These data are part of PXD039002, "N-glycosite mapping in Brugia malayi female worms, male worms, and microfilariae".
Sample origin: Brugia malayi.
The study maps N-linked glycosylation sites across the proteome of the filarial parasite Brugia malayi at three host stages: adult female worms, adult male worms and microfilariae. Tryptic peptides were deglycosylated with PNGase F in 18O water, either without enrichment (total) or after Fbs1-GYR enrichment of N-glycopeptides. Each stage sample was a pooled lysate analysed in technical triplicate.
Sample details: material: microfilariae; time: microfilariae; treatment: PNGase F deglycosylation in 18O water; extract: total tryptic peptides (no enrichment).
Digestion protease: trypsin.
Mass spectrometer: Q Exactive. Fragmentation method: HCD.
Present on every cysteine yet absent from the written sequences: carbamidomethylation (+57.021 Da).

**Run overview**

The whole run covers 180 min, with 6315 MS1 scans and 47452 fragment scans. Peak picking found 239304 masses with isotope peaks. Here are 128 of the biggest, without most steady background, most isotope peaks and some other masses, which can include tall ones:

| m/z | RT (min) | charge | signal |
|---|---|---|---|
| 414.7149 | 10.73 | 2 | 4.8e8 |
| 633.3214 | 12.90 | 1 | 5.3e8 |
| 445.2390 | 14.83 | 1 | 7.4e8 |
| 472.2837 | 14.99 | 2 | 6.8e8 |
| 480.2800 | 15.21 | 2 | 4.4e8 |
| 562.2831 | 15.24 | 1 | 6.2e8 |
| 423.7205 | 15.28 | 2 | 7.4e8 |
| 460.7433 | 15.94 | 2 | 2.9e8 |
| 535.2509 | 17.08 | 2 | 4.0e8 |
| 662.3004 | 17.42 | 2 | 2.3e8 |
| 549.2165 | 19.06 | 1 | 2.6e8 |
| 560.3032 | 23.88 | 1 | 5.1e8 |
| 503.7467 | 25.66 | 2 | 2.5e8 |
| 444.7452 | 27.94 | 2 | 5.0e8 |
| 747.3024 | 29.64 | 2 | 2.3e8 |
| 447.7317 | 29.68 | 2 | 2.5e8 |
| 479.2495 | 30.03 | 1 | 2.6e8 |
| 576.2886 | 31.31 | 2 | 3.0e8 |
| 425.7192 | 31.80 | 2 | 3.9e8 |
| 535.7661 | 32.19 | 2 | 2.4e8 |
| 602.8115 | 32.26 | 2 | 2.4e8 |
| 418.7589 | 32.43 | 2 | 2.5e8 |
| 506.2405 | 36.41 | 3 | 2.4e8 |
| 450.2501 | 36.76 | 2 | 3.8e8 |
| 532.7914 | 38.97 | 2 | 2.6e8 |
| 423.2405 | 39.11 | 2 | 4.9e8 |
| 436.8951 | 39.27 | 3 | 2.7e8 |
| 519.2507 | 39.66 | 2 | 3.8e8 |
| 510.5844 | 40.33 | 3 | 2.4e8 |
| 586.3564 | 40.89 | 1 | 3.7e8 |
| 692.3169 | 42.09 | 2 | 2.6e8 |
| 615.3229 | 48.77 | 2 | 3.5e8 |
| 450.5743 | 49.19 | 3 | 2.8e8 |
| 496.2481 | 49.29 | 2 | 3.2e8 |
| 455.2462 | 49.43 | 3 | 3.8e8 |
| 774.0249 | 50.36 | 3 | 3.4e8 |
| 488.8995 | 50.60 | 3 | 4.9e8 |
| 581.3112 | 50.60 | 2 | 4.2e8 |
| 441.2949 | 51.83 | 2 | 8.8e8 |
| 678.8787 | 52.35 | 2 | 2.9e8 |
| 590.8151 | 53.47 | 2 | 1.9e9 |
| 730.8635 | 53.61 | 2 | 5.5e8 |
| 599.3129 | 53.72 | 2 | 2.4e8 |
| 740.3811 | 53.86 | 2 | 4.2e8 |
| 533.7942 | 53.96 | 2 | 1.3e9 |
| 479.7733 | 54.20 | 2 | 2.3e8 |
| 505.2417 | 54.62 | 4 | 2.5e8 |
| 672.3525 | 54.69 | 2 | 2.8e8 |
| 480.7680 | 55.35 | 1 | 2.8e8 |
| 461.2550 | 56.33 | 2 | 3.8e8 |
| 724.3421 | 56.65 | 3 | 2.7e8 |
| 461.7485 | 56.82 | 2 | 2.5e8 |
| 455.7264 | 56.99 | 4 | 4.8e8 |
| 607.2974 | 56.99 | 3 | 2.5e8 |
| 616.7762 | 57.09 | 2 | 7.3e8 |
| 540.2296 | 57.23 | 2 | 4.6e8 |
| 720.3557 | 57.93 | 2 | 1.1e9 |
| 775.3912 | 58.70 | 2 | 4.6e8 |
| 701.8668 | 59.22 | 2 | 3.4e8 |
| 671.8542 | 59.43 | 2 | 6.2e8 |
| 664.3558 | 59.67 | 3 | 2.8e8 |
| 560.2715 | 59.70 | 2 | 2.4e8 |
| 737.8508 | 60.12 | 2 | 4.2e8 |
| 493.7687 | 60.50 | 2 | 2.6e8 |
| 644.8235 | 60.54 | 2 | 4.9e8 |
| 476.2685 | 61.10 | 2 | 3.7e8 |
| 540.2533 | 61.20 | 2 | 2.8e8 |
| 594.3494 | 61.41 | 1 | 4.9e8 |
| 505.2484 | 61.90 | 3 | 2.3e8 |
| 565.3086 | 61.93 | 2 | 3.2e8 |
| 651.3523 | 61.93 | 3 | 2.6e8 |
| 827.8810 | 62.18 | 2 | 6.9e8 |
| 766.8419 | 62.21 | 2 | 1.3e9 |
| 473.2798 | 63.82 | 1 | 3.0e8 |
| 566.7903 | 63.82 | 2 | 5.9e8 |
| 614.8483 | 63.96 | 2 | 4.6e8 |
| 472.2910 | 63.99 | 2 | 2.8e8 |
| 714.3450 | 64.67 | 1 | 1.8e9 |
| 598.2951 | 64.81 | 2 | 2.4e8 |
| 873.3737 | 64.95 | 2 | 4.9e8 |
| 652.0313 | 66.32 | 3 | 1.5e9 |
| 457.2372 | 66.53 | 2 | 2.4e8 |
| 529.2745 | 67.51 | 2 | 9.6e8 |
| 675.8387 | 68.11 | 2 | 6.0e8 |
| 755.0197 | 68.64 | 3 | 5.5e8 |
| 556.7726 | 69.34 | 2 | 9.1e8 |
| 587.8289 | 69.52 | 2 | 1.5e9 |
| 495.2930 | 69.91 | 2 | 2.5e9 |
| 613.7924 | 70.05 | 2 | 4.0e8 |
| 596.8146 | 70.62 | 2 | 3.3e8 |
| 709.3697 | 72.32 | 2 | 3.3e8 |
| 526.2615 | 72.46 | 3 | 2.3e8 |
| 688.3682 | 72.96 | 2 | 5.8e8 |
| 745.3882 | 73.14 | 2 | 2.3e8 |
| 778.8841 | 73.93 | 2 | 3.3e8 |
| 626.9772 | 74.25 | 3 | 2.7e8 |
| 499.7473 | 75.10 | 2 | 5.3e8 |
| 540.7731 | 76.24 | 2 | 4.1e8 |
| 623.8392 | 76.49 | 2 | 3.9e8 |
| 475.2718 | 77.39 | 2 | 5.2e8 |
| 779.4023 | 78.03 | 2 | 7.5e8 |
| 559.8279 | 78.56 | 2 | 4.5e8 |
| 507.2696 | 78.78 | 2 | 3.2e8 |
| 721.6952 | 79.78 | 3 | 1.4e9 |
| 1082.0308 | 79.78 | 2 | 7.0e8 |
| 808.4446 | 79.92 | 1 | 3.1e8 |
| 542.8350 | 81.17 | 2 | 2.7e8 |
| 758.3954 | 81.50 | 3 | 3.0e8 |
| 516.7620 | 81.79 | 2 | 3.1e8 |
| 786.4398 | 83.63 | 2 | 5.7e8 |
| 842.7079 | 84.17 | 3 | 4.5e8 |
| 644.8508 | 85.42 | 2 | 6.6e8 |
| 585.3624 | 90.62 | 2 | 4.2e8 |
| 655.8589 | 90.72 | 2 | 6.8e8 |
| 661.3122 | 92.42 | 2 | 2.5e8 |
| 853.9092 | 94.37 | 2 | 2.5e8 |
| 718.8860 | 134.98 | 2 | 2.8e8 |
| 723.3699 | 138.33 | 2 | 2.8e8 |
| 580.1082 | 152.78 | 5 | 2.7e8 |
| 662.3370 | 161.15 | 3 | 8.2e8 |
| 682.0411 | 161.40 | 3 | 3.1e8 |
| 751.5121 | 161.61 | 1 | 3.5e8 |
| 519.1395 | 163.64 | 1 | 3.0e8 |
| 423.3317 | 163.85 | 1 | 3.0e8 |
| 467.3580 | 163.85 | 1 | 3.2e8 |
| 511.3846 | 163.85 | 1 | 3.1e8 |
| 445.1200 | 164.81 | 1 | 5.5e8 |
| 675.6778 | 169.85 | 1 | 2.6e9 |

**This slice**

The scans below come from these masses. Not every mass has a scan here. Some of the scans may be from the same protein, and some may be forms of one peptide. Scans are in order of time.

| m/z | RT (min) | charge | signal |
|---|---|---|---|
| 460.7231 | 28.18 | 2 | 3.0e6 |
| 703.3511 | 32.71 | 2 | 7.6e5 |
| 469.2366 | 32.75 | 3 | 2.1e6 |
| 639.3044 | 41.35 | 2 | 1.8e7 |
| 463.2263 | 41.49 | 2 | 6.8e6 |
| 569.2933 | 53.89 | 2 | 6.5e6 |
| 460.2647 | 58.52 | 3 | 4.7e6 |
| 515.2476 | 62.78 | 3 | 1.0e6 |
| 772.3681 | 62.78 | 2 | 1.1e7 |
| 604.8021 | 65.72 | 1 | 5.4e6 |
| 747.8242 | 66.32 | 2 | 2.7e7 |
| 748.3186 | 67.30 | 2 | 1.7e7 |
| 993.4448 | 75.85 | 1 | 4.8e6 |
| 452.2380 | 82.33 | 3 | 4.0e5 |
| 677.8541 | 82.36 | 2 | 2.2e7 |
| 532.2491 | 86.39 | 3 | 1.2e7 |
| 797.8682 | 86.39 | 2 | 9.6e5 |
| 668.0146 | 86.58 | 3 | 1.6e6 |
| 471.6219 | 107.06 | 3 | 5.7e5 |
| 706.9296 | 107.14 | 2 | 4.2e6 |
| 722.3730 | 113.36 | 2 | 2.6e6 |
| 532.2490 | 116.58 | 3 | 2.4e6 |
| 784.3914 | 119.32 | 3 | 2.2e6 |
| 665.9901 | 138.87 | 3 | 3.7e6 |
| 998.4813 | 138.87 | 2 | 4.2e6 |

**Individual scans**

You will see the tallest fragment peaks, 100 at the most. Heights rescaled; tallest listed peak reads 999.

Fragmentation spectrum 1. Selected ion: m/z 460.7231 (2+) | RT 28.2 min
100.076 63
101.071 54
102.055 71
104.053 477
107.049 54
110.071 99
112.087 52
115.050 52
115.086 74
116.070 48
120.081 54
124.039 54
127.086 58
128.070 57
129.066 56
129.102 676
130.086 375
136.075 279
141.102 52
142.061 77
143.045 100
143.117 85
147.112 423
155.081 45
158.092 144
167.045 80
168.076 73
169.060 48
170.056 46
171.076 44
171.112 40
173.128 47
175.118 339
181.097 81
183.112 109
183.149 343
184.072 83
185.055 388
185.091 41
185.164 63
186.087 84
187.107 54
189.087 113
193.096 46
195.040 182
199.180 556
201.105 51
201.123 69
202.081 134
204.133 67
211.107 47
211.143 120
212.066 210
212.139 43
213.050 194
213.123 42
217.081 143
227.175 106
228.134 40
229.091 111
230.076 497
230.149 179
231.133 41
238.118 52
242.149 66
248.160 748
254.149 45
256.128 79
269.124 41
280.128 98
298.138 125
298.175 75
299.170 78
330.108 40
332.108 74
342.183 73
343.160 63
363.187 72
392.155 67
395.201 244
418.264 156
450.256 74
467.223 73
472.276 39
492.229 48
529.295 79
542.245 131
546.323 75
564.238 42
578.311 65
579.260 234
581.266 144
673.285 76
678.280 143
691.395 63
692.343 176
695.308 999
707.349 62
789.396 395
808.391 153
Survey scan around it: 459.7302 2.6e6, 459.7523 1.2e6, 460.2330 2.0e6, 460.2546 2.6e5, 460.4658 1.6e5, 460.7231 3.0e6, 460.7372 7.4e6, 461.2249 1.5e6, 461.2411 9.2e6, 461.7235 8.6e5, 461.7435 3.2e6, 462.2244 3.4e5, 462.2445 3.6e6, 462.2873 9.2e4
Leading candidate: MPLSEDTK, 99%
Protein: alpha-glucosidase (bma-atgp-1.3, A0A0H5S3T1)
Peak labels: 147.11 = y1+ +K; 248.16 = y2+ +T; 363.19 = y3+ +D; 492.23 = y4+ +E; 579.26 = y5+ +S; 692.34 = y6+ +L; 789.40 = y7+ +P; 395.20 = y7++; 342.18 = b3+ +MPL; 673.29 = b6+ +SED; 129.10 = y1-H2O+; 130.09 = y1-NH3+; 230.15 = y2-H2O+; 231.13 = y2-NH3+; 201.11 = a2+; 298.18 = PLS internal; 332.11 = SED internal; 542.25 = PLSED internal; 102.06 = E immonium; 104.05 = M immonium

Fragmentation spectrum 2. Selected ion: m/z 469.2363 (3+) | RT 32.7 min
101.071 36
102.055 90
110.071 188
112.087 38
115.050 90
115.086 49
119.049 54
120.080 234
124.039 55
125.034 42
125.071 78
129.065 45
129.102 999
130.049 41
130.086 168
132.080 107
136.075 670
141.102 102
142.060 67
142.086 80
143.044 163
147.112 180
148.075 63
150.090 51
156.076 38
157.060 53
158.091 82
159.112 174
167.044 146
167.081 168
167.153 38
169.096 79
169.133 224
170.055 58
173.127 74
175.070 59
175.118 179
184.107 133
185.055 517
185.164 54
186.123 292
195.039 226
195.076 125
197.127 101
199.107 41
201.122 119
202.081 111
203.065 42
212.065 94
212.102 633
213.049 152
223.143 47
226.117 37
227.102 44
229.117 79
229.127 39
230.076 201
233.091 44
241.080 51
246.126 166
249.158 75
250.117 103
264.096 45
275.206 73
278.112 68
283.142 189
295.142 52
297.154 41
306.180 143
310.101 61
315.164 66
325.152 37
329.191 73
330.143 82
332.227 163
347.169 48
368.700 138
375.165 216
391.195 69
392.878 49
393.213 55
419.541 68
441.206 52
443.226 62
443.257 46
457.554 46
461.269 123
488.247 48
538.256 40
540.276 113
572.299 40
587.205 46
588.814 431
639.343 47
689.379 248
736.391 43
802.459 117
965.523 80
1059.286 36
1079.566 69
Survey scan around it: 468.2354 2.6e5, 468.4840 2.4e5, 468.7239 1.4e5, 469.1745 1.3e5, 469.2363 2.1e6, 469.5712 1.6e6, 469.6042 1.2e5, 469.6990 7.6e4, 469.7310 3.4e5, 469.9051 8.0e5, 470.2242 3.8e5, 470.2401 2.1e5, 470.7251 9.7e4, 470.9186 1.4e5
Leading candidate: DNPNYIVEEGKK, 99%
Protein: alpha-glucosidase (bma-atgp-1.3, A0A0H5S3T1)
Peak labels: 147.11 = y1+ +K; 275.21 = y2+ +K; 332.23 = y3+ +G; 461.27 = y4+ +E; 689.38 = y6+ +VE; 802.46 = y7+ +I; 965.52 = y8+ +Y; 1079.57 = y9+ +N; 588.81 = y10++ +P; 392.88 = y10+++; 230.08 = b2+ +DN; 129.10 = y1-H2O+; 130.09 = y1-NH3+; 443.26 = y4-H2O+; 572.30 = y5-H2O+; 212.07 = b2-H2O+; 213.05 = b2-NH3+; 310.10 = b3-NH3+; 587.21 = b5-NH3+; 202.08 = a2+; 297.15 = EGK-H2O internal; 315.16 = EGK internal; 375.17 = PNY internal; 391.20 = NYI internal; 488.25 = PNYI internal; 102.06 = E immonium; 136.08 = Y immonium; 393.21 = y10+++ iso1

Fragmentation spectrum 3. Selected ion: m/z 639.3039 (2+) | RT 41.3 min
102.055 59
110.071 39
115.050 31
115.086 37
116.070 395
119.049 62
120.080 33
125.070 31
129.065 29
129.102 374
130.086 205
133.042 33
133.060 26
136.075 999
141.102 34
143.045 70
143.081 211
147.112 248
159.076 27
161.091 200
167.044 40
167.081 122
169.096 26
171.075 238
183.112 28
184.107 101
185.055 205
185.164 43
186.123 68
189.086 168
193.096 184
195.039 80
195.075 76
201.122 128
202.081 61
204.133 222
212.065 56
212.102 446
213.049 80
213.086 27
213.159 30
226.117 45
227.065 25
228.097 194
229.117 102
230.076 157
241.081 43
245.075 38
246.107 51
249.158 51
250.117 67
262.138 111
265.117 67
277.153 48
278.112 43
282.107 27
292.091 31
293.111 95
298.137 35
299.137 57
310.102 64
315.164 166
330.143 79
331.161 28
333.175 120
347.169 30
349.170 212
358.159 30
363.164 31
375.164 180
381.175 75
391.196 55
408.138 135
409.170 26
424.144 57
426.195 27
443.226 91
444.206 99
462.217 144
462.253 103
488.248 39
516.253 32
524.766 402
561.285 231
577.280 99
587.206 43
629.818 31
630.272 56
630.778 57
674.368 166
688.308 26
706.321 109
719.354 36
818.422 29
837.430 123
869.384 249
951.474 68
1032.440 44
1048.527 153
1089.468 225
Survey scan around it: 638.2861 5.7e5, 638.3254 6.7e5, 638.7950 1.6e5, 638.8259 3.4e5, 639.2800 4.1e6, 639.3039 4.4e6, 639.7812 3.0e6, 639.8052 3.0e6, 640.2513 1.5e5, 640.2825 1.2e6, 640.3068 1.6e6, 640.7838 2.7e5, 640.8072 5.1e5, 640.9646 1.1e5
Against scan 2, this peptide measures about 128.09 Da lighter. The peaks in common include scan 2's b2+ and y1+. Moved by the same mass: scan 2's y3+ to 204.13 (y2+ here), y4+ to 333.18 (y3+ here), y6+ to 561.29 (y5+ here), y7+ to 674.37 (y6+ here), y8+ to 837.43 (y7+ here).
Leading candidate: DNPNYIVEEGK, 99%
Protein: alpha-glucosidase (bma-atgp-1.3, A0A0H5S3T1)
Peak labels: 147.11 = y1+ +K; 204.13 = y2+ +G; 333.18 = y3+ +E; 462.22 = y4+ +E; 561.29 = y5+ +V; 674.37 = y6+ +I; 837.43 = y7+ +Y; 951.47 = y8+ +N; 1048.53 = y9+ +P; 524.77 = y9++; 230.08 = b2+ +DN; 129.10 = y1-H2O+; 130.09 = y1-NH3+; 186.12 = y2-H2O+; 315.16 = y3-H2O+; 444.21 = y4-H2O+; 516.25 = y9-NH3++; 212.07 = b2-H2O+; 213.05 = b2-NH3+; 310.10 = b3-NH3+; 424.14 = b4-NH3+; 587.21 = b5-NH3+; 202.08 = a2+; 358.16 = VEE internal; 375.16 = PNY internal; 391.20 = NYI internal; 488.25 = PNYI internal; 102.06 = E immonium; 136.08 = Y immonium

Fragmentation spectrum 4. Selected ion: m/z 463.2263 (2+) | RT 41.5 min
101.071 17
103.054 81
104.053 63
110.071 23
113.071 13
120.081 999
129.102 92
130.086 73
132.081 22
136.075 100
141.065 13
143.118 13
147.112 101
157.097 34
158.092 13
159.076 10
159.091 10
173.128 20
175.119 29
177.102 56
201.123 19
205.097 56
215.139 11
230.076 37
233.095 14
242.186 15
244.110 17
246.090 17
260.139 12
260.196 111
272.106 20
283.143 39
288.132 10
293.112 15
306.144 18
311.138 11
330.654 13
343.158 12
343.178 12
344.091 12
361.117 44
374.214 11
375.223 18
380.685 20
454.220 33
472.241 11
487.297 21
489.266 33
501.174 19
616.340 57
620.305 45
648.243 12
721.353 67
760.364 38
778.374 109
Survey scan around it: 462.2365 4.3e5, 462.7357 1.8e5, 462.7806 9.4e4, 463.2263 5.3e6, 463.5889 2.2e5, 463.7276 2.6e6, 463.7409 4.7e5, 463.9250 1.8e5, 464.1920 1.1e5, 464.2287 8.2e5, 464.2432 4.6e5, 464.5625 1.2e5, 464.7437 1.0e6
Leading candidate: FGTMNDLK, 99%
Protein: alpha-glucosidase (bma-atgp-1.3, A0A0H5S3T1)
Peak labels: 147.11 = y1+ +K; 260.20 = y2+ +L; 375.22 = y3+ +D; 489.27 = y4+ +N; 620.31 = y5+ +M; 721.35 = y6+ +T; 778.37 = y7+ +G; 205.10 = b2+ +FG; 306.14 = b3+ +T; 129.10 = y1-H2O+; 130.09 = y1-NH3+; 242.19 = y2-H2O+; 472.24 = y4-NH3+; 760.36 = y7-H2O+; 380.69 = y7-H2O++; 288.13 = b3-H2O+; 648.24 = b6-H2O+; 177.10 = a2+; 454.22 = prec-H2O++; 141.07 = GT-H2O internal; 159.08 = GT internal; 230.08 = ND internal; 233.10 = TM internal; 246.09 = MN internal; 343.16 = NDL internal; 361.12 = MND internal; 104.05 = M immonium; 120.08 = F immonium

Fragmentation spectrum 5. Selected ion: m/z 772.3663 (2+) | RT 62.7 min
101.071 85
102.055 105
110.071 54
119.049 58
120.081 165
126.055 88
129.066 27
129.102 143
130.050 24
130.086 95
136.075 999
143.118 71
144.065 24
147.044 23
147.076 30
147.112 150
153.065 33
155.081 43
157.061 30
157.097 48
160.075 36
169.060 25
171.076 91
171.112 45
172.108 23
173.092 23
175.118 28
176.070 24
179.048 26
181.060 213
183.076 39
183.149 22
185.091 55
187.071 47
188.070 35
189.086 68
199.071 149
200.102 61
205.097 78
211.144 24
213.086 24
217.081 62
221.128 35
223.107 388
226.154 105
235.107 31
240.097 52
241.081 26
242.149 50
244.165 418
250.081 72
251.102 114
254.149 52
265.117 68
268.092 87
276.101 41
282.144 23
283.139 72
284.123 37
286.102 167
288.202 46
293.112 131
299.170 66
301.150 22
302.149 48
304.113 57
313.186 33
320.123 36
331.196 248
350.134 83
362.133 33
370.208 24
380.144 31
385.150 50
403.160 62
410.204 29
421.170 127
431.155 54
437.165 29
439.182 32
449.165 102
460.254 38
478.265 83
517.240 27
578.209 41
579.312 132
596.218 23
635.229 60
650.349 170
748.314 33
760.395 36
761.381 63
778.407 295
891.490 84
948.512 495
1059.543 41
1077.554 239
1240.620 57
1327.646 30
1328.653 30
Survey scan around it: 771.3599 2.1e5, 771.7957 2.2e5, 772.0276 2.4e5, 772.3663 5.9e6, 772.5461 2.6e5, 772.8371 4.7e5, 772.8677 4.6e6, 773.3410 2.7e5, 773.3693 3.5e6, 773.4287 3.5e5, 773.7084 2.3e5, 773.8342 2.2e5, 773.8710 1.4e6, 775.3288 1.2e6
Leading candidate: ESSYEGIQATFSPK, 99%
Protein: alpha-glucosidase (bma-atgp-1.3, A0A0H5S3T1)
Peak labels: 147.11 = y1+ +K; 244.17 = y2+ +P; 331.20 = y3+ +S; 478.27 = y4+ +F; 579.31 = y5+ +T; 650.35 = y6+ +A; 778.41 = y7+ +Q; 891.49 = y8+ +I; 948.51 = y9+ +G; 1077.55 = y10+ +E; 1240.62 = y11+ +Y; 1327.65 = y12+ +S; 217.08 = b2+ +ES; 304.11 = b3+ +S; 596.22 = b5+ +YE; 129.10 = y1-H2O+; 130.09 = y1-NH3+; 226.15 = y2-H2O+; 313.19 = y3-H2O+; 460.25 = y4-H2O+; 760.40 = y7-H2O+; 761.38 = y7-NH3+; 1059.54 = y10-H2O+; 199.07 = b2-H2O+; 286.10 = b3-H2O+; 449.17 = b4-H2O+; 578.21 = b5-H2O+; 635.23 = b6-H2O+; 748.31 = b7-H2O+; 102.06 = a1+; 189.09 = a2+; 143.12 = GI-CO internal; 155.08 = AT-H2O internal; 157.10 = SP-CO internal; 169.06 = EG-H2O internal; 171.11 = GI internal; 172.11 = QA-CO internal; 173.09 = AT internal; 185.09 = SP internal; 187.07 = EG internal; 200.10 = QA internal; 223.11 = SY-CO internal; 235.11 = FS internal; 242.15 = IQ internal; 251.10 = SY internal; 265.12 = YE-CO internal; 283.14 = QAT-H2O internal; 293.11 = YE internal; 299.17 = GIQ internal; 301.15 = QAT internal; 350.13 = YEG internal; 362.13 = SYE-H2O internal; 370.21 = GIQA internal; 380.14 = SYE internal; 437.17 = SYEG internal; 101.07 = Q immonium; 120.08 = F immonium; 136.08 = Y immonium; 1328.65 = y12+ iso1

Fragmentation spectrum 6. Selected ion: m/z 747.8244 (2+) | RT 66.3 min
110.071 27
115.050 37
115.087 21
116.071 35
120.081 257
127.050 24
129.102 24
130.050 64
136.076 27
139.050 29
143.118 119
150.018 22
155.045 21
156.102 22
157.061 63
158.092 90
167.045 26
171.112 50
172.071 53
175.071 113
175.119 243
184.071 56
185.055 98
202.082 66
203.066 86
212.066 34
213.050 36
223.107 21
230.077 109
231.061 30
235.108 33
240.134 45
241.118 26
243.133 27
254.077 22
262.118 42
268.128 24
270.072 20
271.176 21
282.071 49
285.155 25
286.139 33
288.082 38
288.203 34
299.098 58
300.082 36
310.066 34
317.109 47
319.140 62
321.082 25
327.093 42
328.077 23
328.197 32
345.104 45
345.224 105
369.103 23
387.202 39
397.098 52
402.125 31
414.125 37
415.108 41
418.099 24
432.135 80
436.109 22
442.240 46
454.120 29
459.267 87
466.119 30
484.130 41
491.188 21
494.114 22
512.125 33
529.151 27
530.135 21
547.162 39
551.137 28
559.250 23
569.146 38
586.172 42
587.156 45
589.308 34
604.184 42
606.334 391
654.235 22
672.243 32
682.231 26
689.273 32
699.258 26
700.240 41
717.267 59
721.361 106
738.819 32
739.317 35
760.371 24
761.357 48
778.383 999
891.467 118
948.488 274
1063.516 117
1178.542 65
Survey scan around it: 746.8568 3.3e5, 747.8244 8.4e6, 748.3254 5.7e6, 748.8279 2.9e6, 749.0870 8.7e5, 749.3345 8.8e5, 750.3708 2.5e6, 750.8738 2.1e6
Leading candidate: DSNDDGIGDFNGIR, 99%
Protein: alpha-glucosidase (bma-atgp-1.3, A0A0H5S3T1)
Peak labels: 175.12 = y1+ +R; 288.20 = y2+ +I; 345.22 = y3+ +G; 459.27 = y4+ +N; 606.33 = y5+ +F; 721.36 = y6+ +D; 778.38 = y7+ +G; 891.47 = y8+ +I; 948.49 = y9+ +G; 1063.52 = y10+ +D; 1178.54 = y11+ +D; 203.07 = b2+ +DS; 317.11 = b3+ +N; 432.14 = b4+ +D; 547.16 = b5+ +D; 604.18 = b6+ +G; 717.27 = b7+ +I; 158.09 = y1-NH3+; 271.18 = y2-NH3+; 328.20 = y3-NH3+; 442.24 = y4-NH3+; 589.31 = y5-NH3+; 760.37 = y7-H2O+; 761.36 = y7-NH3+; 185.06 = b2-H2O+; 299.10 = b3-H2O+; 300.08 = b3-NH3+; 414.13 = b4-H2O+; 415.11 = b4-NH3+; 529.15 = b5-H2O+; 530.14 = b5-NH3+; 586.17 = b6-H2O+; 587.16 = b6-NH3+; 699.26 = b7-H2O+; 700.24 = b7-NH3+; 175.07 = a2+; 689.27 = a7+; 738.82 = prec-H2O++; 739.32 = prec-NH3++; 143.12 = GI-CO internal; 171.11 = GI internal; 172.07 = NG internal; 184.07 = SN-H2O internal; 202.08 = SN internal; 230.08 = ND internal; 231.06 = DD internal; 262.12 = FN internal; 285.16 = NGI internal; 286.14 = DGI internal; 288.08 = DDG internal; 319.14 = FNG internal; 345.10 = NDD internal; 402.13 = NDDG internal; 120.08 = F immonium

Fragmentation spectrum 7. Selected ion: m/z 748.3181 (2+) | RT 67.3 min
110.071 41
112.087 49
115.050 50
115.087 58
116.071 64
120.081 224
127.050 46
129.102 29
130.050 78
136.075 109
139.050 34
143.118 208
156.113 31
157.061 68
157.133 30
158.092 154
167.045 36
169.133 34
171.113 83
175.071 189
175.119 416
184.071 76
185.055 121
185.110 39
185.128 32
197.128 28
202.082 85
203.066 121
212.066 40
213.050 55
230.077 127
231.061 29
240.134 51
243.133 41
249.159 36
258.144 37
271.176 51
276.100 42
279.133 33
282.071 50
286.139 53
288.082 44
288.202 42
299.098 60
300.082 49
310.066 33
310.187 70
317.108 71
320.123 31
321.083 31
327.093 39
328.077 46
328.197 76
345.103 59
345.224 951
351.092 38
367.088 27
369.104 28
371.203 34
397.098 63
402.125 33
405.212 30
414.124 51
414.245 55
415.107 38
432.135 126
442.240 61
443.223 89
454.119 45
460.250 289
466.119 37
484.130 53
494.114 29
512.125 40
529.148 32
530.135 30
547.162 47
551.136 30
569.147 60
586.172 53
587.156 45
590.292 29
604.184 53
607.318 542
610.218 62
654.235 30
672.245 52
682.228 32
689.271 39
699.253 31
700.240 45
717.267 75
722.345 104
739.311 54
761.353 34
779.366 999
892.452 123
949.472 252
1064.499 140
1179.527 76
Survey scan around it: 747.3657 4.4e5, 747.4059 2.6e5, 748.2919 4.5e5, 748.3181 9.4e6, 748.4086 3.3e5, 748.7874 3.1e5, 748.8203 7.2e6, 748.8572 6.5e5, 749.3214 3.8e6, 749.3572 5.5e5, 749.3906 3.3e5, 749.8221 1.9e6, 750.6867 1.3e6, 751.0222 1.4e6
Relative to scan 6, the neutral mass is about 0.99 Da heavier. Recurring here: scan 6's b3+, b4+, b5+, b6+, b7+, y1+, y2+ and y3+. Moved by the same mass: that scan's y4+ to 460.25, y5+ to 607.32, y6+ to 722.35, y7+ to 779.37, y8+ to 892.45.
Leading candidate: DSNDDGIGDFN(deam)GIR, 99%
Protein: alpha-glucosidase (bma-atgp-1.3, A0A0H5S3T1)
Peak labels: 175.12 = y1+ +R; 288.20 = y2+ +I; 345.22 = y3+ +G; 460.25 = y4+ +N(deam); 607.32 = y5+ +F; 722.35 = y6+ +D; 779.37 = y7+ +G; 892.45 = y8+ +I; 949.47 = y9+ +G; 1064.50 = y10+ +D; 1179.53 = y11+ +D; 203.07 = b2+ +DS; 317.11 = b3+ +N; 432.14 = b4+ +D; 547.16 = b5+ +D; 604.18 = b6+ +G; 717.27 = b7+ +I; 158.09 = y1-NH3+; 271.18 = y2-NH3+; 328.20 = y3-NH3+; 442.24 = y4-H2O+; 443.22 = y4-NH3+; 590.29 = y5-NH3+; 761.35 = y7-H2O+; 185.06 = b2-H2O+; 299.10 = b3-H2O+; 300.08 = b3-NH3+; 414.12 = b4-H2O+; 415.11 = b4-NH3+; 529.15 = b5-H2O+; 530.14 = b5-NH3+; 586.17 = b6-H2O+; 587.16 = b6-NH3+; 699.25 = b7-H2O+; 700.24 = b7-NH3+; 175.07 = a2+; 689.27 = a7+; 739.31 = prec-H2O++; 143.12 = GI-CO internal; 171.11 = GI internal; 184.07 = SN-H2O internal; 202.08 = SN internal; 230.08 = ND internal; 231.06 = DD internal; 286.14 = DGI internal; 288.08 = DDG internal; 320.12 = GDF internal; 345.10 = NDD internal; 402.13 = NDDG internal; 112.09 = R-NH3 immonium; 120.08 = F immonium

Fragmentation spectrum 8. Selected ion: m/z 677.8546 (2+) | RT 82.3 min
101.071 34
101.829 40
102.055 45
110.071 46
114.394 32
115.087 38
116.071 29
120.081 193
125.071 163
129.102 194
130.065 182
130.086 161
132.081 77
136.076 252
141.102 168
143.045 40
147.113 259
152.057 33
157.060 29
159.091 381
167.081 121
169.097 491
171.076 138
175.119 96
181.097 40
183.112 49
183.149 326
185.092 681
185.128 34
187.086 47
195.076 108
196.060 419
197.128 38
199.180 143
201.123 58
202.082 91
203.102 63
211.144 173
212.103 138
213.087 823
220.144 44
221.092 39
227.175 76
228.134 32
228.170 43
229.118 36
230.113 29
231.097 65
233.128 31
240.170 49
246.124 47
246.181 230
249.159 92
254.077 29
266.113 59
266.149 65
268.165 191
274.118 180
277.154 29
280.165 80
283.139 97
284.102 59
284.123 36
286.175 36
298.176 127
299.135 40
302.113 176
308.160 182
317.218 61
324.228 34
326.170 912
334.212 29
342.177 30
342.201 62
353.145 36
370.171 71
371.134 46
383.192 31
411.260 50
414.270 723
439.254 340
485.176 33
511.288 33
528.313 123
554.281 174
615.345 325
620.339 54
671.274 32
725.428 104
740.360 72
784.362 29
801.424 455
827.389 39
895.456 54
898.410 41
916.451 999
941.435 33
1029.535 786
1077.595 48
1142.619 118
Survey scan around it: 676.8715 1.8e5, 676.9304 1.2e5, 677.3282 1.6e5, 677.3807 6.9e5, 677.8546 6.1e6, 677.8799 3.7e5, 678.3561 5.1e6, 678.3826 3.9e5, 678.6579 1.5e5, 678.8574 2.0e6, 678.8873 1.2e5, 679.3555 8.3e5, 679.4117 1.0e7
Leading candidate: DPILDWSNPAVK, 99%
Protein: alpha-glucosidase (bma-atgp-1.3, A0A0H5S3T1)
Peak labels: 147.11 = y1+ +K; 246.18 = y2+ +V; 317.22 = y3+ +A; 414.27 = y4+ +P; 528.31 = y5+ +N; 615.35 = y6+ +S; 801.42 = y7+ +W; 916.45 = y8+ +D; 1029.54 = y9+ +L; 1142.62 = y10+ +I; 620.34 = y11++ +P; 213.09 = b2+ +DP; 326.17 = b3+ +I; 439.25 = b4+ +L; 554.28 = b5+ +D; 740.36 = b6+ +W; 827.39 = b7+ +S; 941.44 = b8+ +N; 129.10 = y1-H2O+; 130.09 = y1-NH3+; 228.17 = y2-H2O+; 511.29 = y5-NH3+; 195.08 = b2-H2O+; 308.16 = b3-H2O+; 185.09 = a2+; 298.18 = a3+; 411.26 = a4+; 141.10 = PA-CO internal; 169.10 = PA internal; 183.15 = PI-CO internal; 199.18 = IL-CO internal; 201.12 = LD-CO internal; 202.08 = SN internal; 211.14 = PI internal; 212.10 = NP internal; 227.18 = IL internal; 229.12 = LD internal; 246.12 = WS-CO internal; 268.17 = PAV internal; 274.12 = WS internal; 283.14 = NPA internal; 299.14 = SNP internal; 302.11 = DW internal; 324.23 = PIL internal; 342.20 = ILD internal; 370.17 = SNPA internal; 159.09 = W immonium

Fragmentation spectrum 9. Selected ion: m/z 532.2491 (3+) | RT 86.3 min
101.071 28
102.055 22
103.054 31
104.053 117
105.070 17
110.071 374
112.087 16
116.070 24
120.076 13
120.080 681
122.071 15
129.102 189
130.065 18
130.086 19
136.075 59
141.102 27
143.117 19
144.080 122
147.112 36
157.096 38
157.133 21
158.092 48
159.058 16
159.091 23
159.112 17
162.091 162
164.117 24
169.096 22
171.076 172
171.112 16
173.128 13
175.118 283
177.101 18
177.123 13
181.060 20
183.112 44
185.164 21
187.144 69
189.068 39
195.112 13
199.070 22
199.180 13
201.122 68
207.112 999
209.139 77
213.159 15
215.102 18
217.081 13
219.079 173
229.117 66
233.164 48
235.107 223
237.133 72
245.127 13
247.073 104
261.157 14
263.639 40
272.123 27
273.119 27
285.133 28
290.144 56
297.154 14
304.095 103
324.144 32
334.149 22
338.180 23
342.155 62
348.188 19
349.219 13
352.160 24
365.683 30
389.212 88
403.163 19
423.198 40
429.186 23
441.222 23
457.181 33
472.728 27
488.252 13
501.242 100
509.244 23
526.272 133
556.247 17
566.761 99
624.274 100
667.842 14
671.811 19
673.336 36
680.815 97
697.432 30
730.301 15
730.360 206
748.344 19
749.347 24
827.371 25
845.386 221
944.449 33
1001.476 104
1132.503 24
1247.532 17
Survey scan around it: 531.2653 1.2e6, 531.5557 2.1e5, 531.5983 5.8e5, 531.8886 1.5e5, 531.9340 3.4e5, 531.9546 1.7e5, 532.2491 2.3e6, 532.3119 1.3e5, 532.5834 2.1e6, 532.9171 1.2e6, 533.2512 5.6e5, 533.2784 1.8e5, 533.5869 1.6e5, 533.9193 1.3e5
Leading candidate: SFIDMGVDGFHVDR, 99%
Protein: alpha-glucosidase (bma-atgp-1.3, A0A0H5S3T1)
Peak labels: 175.12 = y1+ +R; 290.14 = y2+ +D; 389.21 = y3+ +V; 195.11 = y3++; 526.27 = y4+ +H; 263.64 = y4++; 673.34 = y5+ +F; 730.36 = y6+ +G; 365.68 = y6++; 845.39 = y7+ +D; 423.20 = y7++; 944.45 = y8+ +V; 472.73 = y8++; 1001.48 = y9+ +G; 501.24 = y9++; 1132.50 = y10+ +M; 566.76 = y10++; 1247.53 = y11+ +D; 624.27 = y11++; 680.82 = y12++ +I; 235.11 = b2+ +SF; 348.19 = b3+ +I; 158.09 = y1-NH3+; 273.12 = y2-NH3+; 509.24 = y4-NH3+; 827.37 = y7-H2O+; 671.81 = y12-H2O++; 207.11 = a2+; 129.10 = GV-CO internal; 157.10 = GV internal; 189.07 = MG internal; 201.12 = ID-CO internal; 209.14 = HV-CO internal; 215.10 = VD internal; 219.08 = DM-CO internal; 229.12 = ID internal; 233.16 = FI-CO internal; 237.13 = HV internal; 247.07 = DM internal; 261.16 = FI internal; 272.12 = GVD internal; 285.13 = FH internal; 304.10 = DMG internal; 342.16 = GFH internal; 352.16 = HVD internal; 403.16 = DMGV internal; 441.22 = GFHV internal; 457.18 = DGFH internal; 104.05 = M immonium; 110.07 = H immonium; 112.09 = R-NH3 immonium; 120.08 = F immonium

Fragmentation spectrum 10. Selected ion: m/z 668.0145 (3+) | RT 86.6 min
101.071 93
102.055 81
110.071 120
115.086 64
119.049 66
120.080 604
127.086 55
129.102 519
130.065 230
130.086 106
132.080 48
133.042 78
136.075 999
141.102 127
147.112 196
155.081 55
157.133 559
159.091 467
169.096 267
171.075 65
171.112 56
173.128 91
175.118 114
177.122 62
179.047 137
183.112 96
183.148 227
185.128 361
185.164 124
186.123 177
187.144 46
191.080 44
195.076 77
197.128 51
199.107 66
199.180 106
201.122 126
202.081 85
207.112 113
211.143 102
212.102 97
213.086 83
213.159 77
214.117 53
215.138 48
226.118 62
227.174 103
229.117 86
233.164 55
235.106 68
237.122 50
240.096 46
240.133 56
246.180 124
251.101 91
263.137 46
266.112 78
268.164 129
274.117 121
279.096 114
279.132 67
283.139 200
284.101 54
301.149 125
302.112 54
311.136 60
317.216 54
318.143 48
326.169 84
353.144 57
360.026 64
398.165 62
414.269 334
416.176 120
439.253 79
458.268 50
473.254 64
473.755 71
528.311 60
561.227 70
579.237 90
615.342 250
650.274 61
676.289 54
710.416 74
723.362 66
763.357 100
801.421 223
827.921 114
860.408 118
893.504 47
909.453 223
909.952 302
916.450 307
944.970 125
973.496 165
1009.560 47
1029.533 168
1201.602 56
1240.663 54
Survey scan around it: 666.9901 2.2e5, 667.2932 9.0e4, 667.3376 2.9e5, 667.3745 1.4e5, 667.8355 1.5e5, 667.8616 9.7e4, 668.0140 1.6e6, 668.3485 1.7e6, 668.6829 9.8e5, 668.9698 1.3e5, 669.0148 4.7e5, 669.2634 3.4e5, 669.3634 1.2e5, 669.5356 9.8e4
Against scan 8, the neutral mass is about 647.33 Da heavier. Recurring here: that scan's y2+, y3+, y4+, y5+, y6+, y7+, y8+ and y9+. Moved by the same mass: that scan's b2+ to 860.41 (b8+ here), b3+ to 973.50 (b9+ here), b5+ to 1201.60 (b11+ here).
Leading candidate: LAYDGKDPILDWSNPAVK, 99%
Protein: alpha-glucosidase (bma-atgp-1.3, A0A0H5S3T1)
Peak labels: 147.11 = y1+ +K; 246.18 = y2+ +V; 317.22 = y3+ +A; 414.27 = y4+ +P; 528.31 = y5+ +N; 615.34 = y6+ +S; 801.42 = y7+ +W; 916.45 = y8+ +D; 1029.53 = y9+ +L; 827.92 = y15++; 909.45 = y16++ +Y; 944.97 = y17++ +A; 185.13 = b2+ +LA; 763.36 = b7+; 860.41 = b8+ +P; 973.50 = b9+ +I; 1201.60 = b11+ +LD; 129.10 = y1-H2O+; 130.09 = y1-NH3+; 157.13 = a2+; 268.16 = PAV internal; 283.14 = NPA internal; 301.15 = DGK internal; 326.17 = DPI internal; 416.18 = DGKD internal; 439.25 = DPIL internal; 136.08 = Y immonium; 159.09 = W immonium; 909.95 = y16++ iso1

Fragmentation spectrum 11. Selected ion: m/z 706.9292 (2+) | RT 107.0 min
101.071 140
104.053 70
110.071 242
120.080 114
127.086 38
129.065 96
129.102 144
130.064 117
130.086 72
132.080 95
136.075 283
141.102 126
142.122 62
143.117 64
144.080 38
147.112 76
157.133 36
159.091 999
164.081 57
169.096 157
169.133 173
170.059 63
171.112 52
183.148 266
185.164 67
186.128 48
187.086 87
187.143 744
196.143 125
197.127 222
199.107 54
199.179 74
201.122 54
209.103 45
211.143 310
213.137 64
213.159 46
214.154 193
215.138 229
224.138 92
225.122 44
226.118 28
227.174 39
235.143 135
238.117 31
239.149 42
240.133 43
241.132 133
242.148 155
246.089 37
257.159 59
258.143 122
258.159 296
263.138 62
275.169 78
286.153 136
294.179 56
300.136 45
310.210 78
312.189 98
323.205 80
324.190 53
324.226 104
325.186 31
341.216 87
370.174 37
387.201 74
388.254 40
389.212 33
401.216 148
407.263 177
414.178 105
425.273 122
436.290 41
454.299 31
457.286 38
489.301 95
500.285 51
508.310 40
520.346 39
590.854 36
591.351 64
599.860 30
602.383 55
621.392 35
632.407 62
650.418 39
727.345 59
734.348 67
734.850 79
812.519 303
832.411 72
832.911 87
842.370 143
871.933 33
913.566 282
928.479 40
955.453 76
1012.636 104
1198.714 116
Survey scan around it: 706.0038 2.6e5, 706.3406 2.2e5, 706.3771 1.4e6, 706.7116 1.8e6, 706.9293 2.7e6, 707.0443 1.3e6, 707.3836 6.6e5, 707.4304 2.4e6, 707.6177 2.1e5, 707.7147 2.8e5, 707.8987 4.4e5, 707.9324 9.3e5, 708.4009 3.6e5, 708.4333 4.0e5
Leading candidate: TIWVTPIITIQK, 99%
Protein: alpha-glucosidase (bma-atgp-1.3, A0A0H5S3T1)
Peak labels: 147.11 = y1+ +K; 275.17 = y2+ +Q; 388.25 = y3+ +I; 489.30 = y4+ +T; 602.38 = y5+ +I; 812.52 = y7+ +PI; 913.57 = y8+ +T; 457.29 = y8++; 1012.64 = y9+ +V; 1198.71 = y10+ +W; 599.86 = y10++; 215.14 = b2+ +TI; 401.22 = b3+ +W; 500.29 = b4+ +V; 129.10 = y1-H2O+; 130.09 = y1-NH3+; 257.16 = y2-H2O+; 258.14 = y2-NH3+; 590.85 = y10-H2O++; 591.35 = y10-NH3++; 197.13 = b2-H2O+; 187.14 = a2+; 294.18 = TPI-H2O internal; 312.19 = TPI internal; 324.23 = PII internal; 387.20 = WVT internal; 425.27 = TPII internal; 101.07 = Q immonium; 159.09 = W immonium

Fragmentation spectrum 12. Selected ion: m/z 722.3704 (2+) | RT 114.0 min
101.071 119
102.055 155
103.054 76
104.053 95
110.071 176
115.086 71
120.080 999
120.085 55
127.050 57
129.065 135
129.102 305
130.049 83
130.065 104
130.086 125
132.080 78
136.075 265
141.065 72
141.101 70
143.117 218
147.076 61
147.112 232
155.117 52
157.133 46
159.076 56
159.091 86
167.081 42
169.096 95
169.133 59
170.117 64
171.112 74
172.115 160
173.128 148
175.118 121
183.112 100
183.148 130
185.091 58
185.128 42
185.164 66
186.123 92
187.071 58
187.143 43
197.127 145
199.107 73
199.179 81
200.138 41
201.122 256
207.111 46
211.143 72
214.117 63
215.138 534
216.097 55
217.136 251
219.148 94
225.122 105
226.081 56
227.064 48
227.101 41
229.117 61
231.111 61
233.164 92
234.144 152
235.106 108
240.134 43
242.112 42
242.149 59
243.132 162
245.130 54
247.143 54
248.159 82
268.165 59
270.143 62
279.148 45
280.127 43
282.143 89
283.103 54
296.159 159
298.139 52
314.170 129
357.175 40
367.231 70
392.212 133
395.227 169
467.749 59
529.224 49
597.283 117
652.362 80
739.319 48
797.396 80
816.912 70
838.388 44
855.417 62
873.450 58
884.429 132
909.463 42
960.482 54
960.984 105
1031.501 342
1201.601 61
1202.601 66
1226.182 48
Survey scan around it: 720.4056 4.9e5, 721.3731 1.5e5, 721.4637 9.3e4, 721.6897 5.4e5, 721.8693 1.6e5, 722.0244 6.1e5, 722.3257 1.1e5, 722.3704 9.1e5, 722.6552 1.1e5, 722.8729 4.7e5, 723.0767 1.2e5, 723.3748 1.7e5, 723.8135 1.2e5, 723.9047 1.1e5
Leading candidate: EIAVFSSLSDFTK, 99%
Protein: alpha-glucosidase (bma-atgp-1.3, A0A0H5S3T1)
Peak labels: 147.11 = y1+ +K; 248.16 = y2+ +T; 395.23 = y3+ +F; 597.28 = y5+ +SD; 797.40 = y7+ +SL; 884.43 = y8+ +S; 1031.50 = y9+ +F; 1201.60 = y11+ +AV; 243.13 = b2+ +EI; 314.17 = b3+ +A; 129.10 = y1-H2O+; 130.09 = y1-NH3+; 225.12 = b2-H2O+; 296.16 = b3-H2O+; 102.06 = a1+; 215.14 = a2+; 120.08 = F immonium; 1202.60 = y11+ iso1

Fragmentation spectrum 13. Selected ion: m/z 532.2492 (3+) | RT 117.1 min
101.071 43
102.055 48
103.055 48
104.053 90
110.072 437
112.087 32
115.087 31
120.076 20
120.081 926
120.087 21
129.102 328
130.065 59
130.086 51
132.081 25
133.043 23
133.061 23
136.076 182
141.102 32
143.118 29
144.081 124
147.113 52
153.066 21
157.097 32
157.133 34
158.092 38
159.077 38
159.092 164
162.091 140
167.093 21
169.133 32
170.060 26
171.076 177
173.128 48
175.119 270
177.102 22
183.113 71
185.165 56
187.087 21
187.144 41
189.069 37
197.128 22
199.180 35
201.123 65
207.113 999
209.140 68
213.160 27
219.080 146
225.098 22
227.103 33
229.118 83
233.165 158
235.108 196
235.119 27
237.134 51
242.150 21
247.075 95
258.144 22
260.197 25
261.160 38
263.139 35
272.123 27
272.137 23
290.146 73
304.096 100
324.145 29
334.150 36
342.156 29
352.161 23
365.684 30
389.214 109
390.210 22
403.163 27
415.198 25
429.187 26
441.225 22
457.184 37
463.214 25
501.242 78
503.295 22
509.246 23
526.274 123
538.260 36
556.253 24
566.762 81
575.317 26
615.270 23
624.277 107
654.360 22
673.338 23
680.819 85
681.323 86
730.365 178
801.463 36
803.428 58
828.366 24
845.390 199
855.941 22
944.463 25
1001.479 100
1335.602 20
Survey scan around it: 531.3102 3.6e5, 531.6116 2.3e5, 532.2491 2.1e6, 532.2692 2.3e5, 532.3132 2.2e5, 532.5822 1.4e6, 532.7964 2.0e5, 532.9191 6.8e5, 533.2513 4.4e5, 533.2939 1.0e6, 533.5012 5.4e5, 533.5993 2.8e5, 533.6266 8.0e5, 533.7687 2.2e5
Same precursor as scan 9, but 31 min later. Shared peaks include scan 9's y6++, y7+, y8+, y9+, y9++, y10++, y11++ and y12++.
Leading candidate: SFIDMGVDGFHVDR, 99%
Protein: alpha-glucosidase (bma-atgp-1.3, A0A0H5S3T1)
Peak labels: 175.12 = y1+ +R; 290.15 = y2+ +D; 389.21 = y3+ +V; 526.27 = y4+ +H; 673.34 = y5+ +F; 730.37 = y6+ +G; 365.68 = y6++; 845.39 = y7+ +D; 944.46 = y8+ +V; 1001.48 = y9+ +G; 501.24 = y9++; 566.76 = y10++ +M; 624.28 = y11++ +D; 680.82 = y12++ +I; 235.11 = b2+ +SF; 463.21 = b4+ +ID; 158.09 = y1-NH3+; 272.14 = y2-H2O+; 509.25 = y4-NH3+; 828.37 = y7-NH3+; 615.27 = y11-H2O++; 207.11 = a2+; 129.10 = GV-CO internal; 157.10 = GV internal; 189.07 = MG internal; 201.12 = ID-CO internal; 209.14 = HV-CO internal; 219.08 = DM-CO internal; 229.12 = ID internal; 233.17 = FI-CO internal; 237.13 = HV internal; 247.08 = DM internal; 261.16 = FI internal; 272.12 = GVD internal; 304.10 = DMG internal; 342.16 = GFH internal; 352.16 = HVD internal; 403.16 = DMGV internal; 441.23 = GFHV internal; 457.18 = DGFH internal; 104.05 = M immonium; 110.07 = H immonium; 112.09 = R-NH3 immonium; 120.08 = F immonium; 681.32 = y12++ iso1

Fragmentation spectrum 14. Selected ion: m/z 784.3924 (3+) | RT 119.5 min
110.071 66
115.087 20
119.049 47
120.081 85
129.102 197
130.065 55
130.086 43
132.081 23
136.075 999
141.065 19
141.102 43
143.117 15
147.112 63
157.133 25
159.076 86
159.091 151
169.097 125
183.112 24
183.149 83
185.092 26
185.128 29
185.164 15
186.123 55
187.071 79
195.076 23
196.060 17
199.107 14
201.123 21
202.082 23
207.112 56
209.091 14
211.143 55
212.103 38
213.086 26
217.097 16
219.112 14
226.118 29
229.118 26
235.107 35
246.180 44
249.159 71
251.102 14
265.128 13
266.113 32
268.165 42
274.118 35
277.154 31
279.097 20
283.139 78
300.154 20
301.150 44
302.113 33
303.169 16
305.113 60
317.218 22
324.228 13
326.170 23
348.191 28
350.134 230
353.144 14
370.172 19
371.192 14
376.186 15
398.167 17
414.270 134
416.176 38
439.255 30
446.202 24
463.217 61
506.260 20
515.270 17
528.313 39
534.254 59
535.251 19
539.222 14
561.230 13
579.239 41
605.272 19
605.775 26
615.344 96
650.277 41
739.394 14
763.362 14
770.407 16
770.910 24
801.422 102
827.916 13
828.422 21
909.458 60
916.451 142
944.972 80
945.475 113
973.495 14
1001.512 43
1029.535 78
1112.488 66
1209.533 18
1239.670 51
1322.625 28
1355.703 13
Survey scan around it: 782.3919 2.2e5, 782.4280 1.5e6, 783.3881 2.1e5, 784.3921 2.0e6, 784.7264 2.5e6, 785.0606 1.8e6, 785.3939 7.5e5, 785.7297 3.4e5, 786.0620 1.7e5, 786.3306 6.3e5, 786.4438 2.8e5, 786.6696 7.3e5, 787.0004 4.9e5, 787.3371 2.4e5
Against scan 10, the neutral mass is about 349.13 Da heavier. The peaks in common include scan 10's y5+, y6+, y7+, y8+, y9+, y15++, y16++ and y17++. Moved by the same mass: that scan's b2+ to 534.25 (b5+ here), b7+ to 1112.49 (b10+ here), b8+ to 1209.53 (b11+ here), b9+ to 1322.63 (b12+ here).
Leading candidate: DAYLAYDGKDPILDWSNPAVK, 99%
Protein: alpha-glucosidase (bma-atgp-1.3, A0A0H5S3T1)
Peak labels: 147.11 = y1+ +K; 246.18 = y2+ +V; 317.22 = y3+ +A; 414.27 = y4+ +P; 528.31 = y5+ +N; 615.34 = y6+ +S; 801.42 = y7+ +W; 916.45 = y8+ +D; 1029.54 = y9+ +L; 515.27 = y9++; 1239.67 = y11+ +PI; 770.41 = y14++ +GKD; 827.92 = y15++ +D; 909.46 = y16++ +Y; 944.97 = y17++ +A; 1001.51 = y18++ +L; 187.07 = b2+ +DA; 350.13 = b3+ +Y; 463.22 = b4+ +L; 534.25 = b5+ +A; 1112.49 = b10+; 1209.53 = b11+ +P; 605.27 = b11++; 1322.63 = b12+ +I; 129.10 = y1-H2O+; 130.09 = y1-NH3+; 506.26 = y9-H2O++; 159.08 = a2+; 141.10 = PA-CO internal; 157.13 = LA-CO internal; 169.10 = PA internal; 183.15 = PI-CO internal; 185.09 = DP-CO internal; 185.13 = LA internal; 186.12 = GK internal; 201.12 = LD-CO internal; 202.08 = SN internal; 207.11 = AY-CO internal; 211.14 = PI internal; 212.10 = NP internal; 213.09 = DP internal; 229.12 = LD internal; 235.11 = AY internal; 249.16 = YL-CO internal; 251.10 = YD-CO internal; 268.17 = PAV internal; 274.12 = WS internal; 277.15 = YL internal; 279.10 = YD internal; 283.14 = NPA internal; 301.15 = DGK internal; 302.11 = DW internal; 324.23 = PIL internal; 326.17 = DPI internal; 348.19 = AYL internal; 370.17 = SNPA internal; 416.18 = DGKD internal; 439.26 = DPIL internal; 136.08 = Y immonium; 159.09 = W immonium; 605.78 = b11++ iso1; 770.91 = y14++ iso1; 828.42 = y15++ iso1; 945.48 = y17++ iso1

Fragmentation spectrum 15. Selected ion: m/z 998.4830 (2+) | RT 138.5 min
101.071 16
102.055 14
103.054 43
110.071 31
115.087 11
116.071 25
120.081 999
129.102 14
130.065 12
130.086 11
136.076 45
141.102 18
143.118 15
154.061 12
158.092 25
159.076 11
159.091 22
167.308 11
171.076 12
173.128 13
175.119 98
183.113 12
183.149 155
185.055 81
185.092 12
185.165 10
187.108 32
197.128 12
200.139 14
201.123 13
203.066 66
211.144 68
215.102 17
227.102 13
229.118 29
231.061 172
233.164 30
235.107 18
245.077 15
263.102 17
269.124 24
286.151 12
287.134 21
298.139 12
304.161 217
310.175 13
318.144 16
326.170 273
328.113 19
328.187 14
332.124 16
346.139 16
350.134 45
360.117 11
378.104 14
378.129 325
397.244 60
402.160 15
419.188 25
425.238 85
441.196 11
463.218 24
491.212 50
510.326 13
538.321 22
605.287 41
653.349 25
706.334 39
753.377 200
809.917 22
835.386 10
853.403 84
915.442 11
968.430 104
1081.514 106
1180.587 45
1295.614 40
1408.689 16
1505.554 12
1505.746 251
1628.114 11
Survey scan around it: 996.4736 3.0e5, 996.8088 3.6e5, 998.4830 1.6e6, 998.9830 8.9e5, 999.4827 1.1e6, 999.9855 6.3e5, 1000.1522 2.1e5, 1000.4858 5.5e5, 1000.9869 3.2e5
Leading candidate: DDFIPLDVIDFTSVDER, 99%
Protein: alpha-glucosidase (bma-atgp-1.3, A0A0H5S3T1)
Peak labels: 175.12 = y1+ +R; 304.16 = y2+ +E; 419.19 = y3+ +D; 605.29 = y5+ +SV; 706.33 = y6+ +T; 853.40 = y7+ +F; 968.43 = y8+ +D; 1081.51 = y9+ +I; 1180.59 = y10+ +V; 1295.61 = y11+ +D; 1408.69 = y12+ +L; 1505.75 = y13+ +P; 753.38 = y13++; 809.92 = y14++ +I; 231.06 = b2+ +DD; 378.13 = b3+ +F; 491.21 = b4+ +I; 915.44 = b8+; 158.09 = y1-NH3+; 286.15 = y2-H2O+; 287.13 = y2-NH3+; 402.16 = y3-NH3+; 835.39 = y7-H2O+; 360.12 = b3-H2O+; 203.07 = a2+; 350.13 = a3+; 463.22 = a4+; 183.15 = IP-CO internal; 187.11 = SV internal; 201.12 = LD-CO internal; 211.14 = IP internal; 215.10 = DV internal; 229.12 = LD internal; 235.11 = DF-CO internal; 245.08 = DE internal; 263.10 = DF internal; 326.17 = PLD internal; 328.19 = LDV internal; 425.24 = PLDV internal; 538.32 = PLDVI internal; 653.35 = PLDVID internal; 102.06 = E immonium; 120.08 = F immonium

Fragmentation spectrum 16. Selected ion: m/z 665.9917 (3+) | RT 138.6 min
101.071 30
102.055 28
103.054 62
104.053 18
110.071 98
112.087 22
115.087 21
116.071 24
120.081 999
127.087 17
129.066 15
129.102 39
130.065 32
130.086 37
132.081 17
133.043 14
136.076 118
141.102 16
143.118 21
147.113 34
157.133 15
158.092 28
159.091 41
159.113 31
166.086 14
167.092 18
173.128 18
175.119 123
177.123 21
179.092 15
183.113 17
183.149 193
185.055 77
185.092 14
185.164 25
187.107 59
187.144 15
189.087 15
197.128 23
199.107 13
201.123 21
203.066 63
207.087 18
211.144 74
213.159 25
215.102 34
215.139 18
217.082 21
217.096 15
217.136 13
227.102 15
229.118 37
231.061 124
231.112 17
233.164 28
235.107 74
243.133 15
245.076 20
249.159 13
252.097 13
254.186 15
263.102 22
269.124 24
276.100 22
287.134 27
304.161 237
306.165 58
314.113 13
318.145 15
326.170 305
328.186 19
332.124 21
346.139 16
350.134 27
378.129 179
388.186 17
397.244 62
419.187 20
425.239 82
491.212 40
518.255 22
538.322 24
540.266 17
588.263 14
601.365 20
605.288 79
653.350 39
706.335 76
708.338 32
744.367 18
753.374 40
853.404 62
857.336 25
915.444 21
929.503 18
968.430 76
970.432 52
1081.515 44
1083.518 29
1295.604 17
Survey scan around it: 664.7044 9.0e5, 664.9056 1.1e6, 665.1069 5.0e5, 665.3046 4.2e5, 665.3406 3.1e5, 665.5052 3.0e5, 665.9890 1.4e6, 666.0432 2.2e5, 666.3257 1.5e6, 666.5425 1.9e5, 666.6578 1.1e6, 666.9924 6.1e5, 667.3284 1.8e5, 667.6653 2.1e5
The same neutral mass as scan 15, at another charge and at about the same time. The peaks in common include scan 15's y3+, y5+, y6+, y7+, y8+, y9+, y11+ and y13++.
Leading candidate: DDFIPLDVIDFTSVDER, 99%
Protein: alpha-glucosidase (bma-atgp-1.3, A0A0H5S3T1)
Peak labels: 175.12 = y1+ +R; 304.16 = y2+ +E; 419.19 = y3+ +D; 518.26 = y4+ +V; 605.29 = y5+ +S; 706.34 = y6+ +T; 853.40 = y7+ +F; 968.43 = y8+ +D; 1081.52 = y9+ +I; 1295.60 = y11+ +DV; 753.37 = y13++ +PL; 231.06 = b2+ +DD; 378.13 = b3+ +F; 491.21 = b4+ +I; 588.26 = b5+ +P; 915.44 = b8+ +LDV; 158.09 = y1-NH3+; 287.13 = y2-NH3+; 744.37 = y13-H2O++; 203.07 = a2+; 350.13 = a3+; 159.11 = SV-CO internal; 183.15 = IP-CO internal; 185.16 = VI-CO internal; 187.11 = SV internal; 189.09 = TS internal; 201.12 = LD-CO internal; 211.14 = IP internal; 213.16 = VI internal; 215.10 = DV internal; 217.08 = DE-CO internal; 229.12 = LD internal; 235.11 = DF-CO internal; 245.08 = DE internal; 263.10 = DF internal; 326.17 = PLD internal; 328.19 = LDV internal; 425.24 = PLDV internal; 538.32 = PLDVI internal; 653.35 = PLDVID internal; 102.06 = E immonium; 112.09 = R-NH3 immonium; 120.08 = F immonium

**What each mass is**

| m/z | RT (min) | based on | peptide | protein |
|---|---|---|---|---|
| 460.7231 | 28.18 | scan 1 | MPLSEDTK | bma-atgp-1.3 |
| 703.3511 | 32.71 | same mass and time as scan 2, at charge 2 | DNPNYIVEEGKK | bma-atgp-1.3 |
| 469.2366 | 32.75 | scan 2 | DNPNYIVEEGKK | bma-atgp-1.3 |
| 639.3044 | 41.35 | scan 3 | DNPNYIVEEGK | bma-atgp-1.3 |
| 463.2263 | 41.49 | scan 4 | FGTMNDLK | bma-atgp-1.3 |
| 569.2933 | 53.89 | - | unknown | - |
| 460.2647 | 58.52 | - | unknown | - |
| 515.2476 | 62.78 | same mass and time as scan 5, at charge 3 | ESSYEGIQATFSPK | bma-atgp-1.3 |
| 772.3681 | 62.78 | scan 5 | ESSYEGIQATFSPK | bma-atgp-1.3 |
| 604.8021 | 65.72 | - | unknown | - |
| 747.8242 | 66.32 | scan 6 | DSNDDGIGDFNGIR | bma-atgp-1.3 |
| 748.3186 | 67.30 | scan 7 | DSNDDGIGDFN(deam)GIR | bma-atgp-1.3 |
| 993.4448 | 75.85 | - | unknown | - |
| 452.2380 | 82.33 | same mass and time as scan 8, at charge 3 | DPILDWSNPAVK | bma-atgp-1.3 |
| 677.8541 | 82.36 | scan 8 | DPILDWSNPAVK | bma-atgp-1.3 |
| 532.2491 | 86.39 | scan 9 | SFIDMGVDGFHVDR | bma-atgp-1.3 |
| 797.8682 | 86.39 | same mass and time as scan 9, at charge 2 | SFIDMGVDGFHVDR | bma-atgp-1.3 |
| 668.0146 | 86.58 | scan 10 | LAYDGKDPILDWSNPAVK | bma-atgp-1.3 |
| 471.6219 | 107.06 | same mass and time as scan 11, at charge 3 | TIWVTPIITIQK | bma-atgp-1.3 |
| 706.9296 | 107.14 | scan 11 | TIWVTPIITIQK | bma-atgp-1.3 |
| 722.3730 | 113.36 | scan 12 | EIAVFSSLSDFTK | bma-atgp-1.3 |
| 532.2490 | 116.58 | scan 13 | SFIDMGVDGFHVDR | bma-atgp-1.3 |
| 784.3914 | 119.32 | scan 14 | DAYLAYDGKDPILDWSNPAVK | bma-atgp-1.3 |
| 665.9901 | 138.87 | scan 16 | DDFIPLDVIDFTSVDER | bma-atgp-1.3 |
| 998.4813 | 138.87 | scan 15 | DDFIPLDVIDFTSVDER | bma-atgp-1.3 |

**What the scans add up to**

- Scans 1, 2, 3, 4, 5, 6, 7, 8, 9, 10, 11, 12, 13, 14, 15 and 16: 13 peptides of alpha-glucosidase (bma-atgp-1.3, A0A0H5S3T1). These scans cover residues 22-29, 40-53, 138-151, 164-200, 252-284, 293-306 and 347-359 of its 626 residues.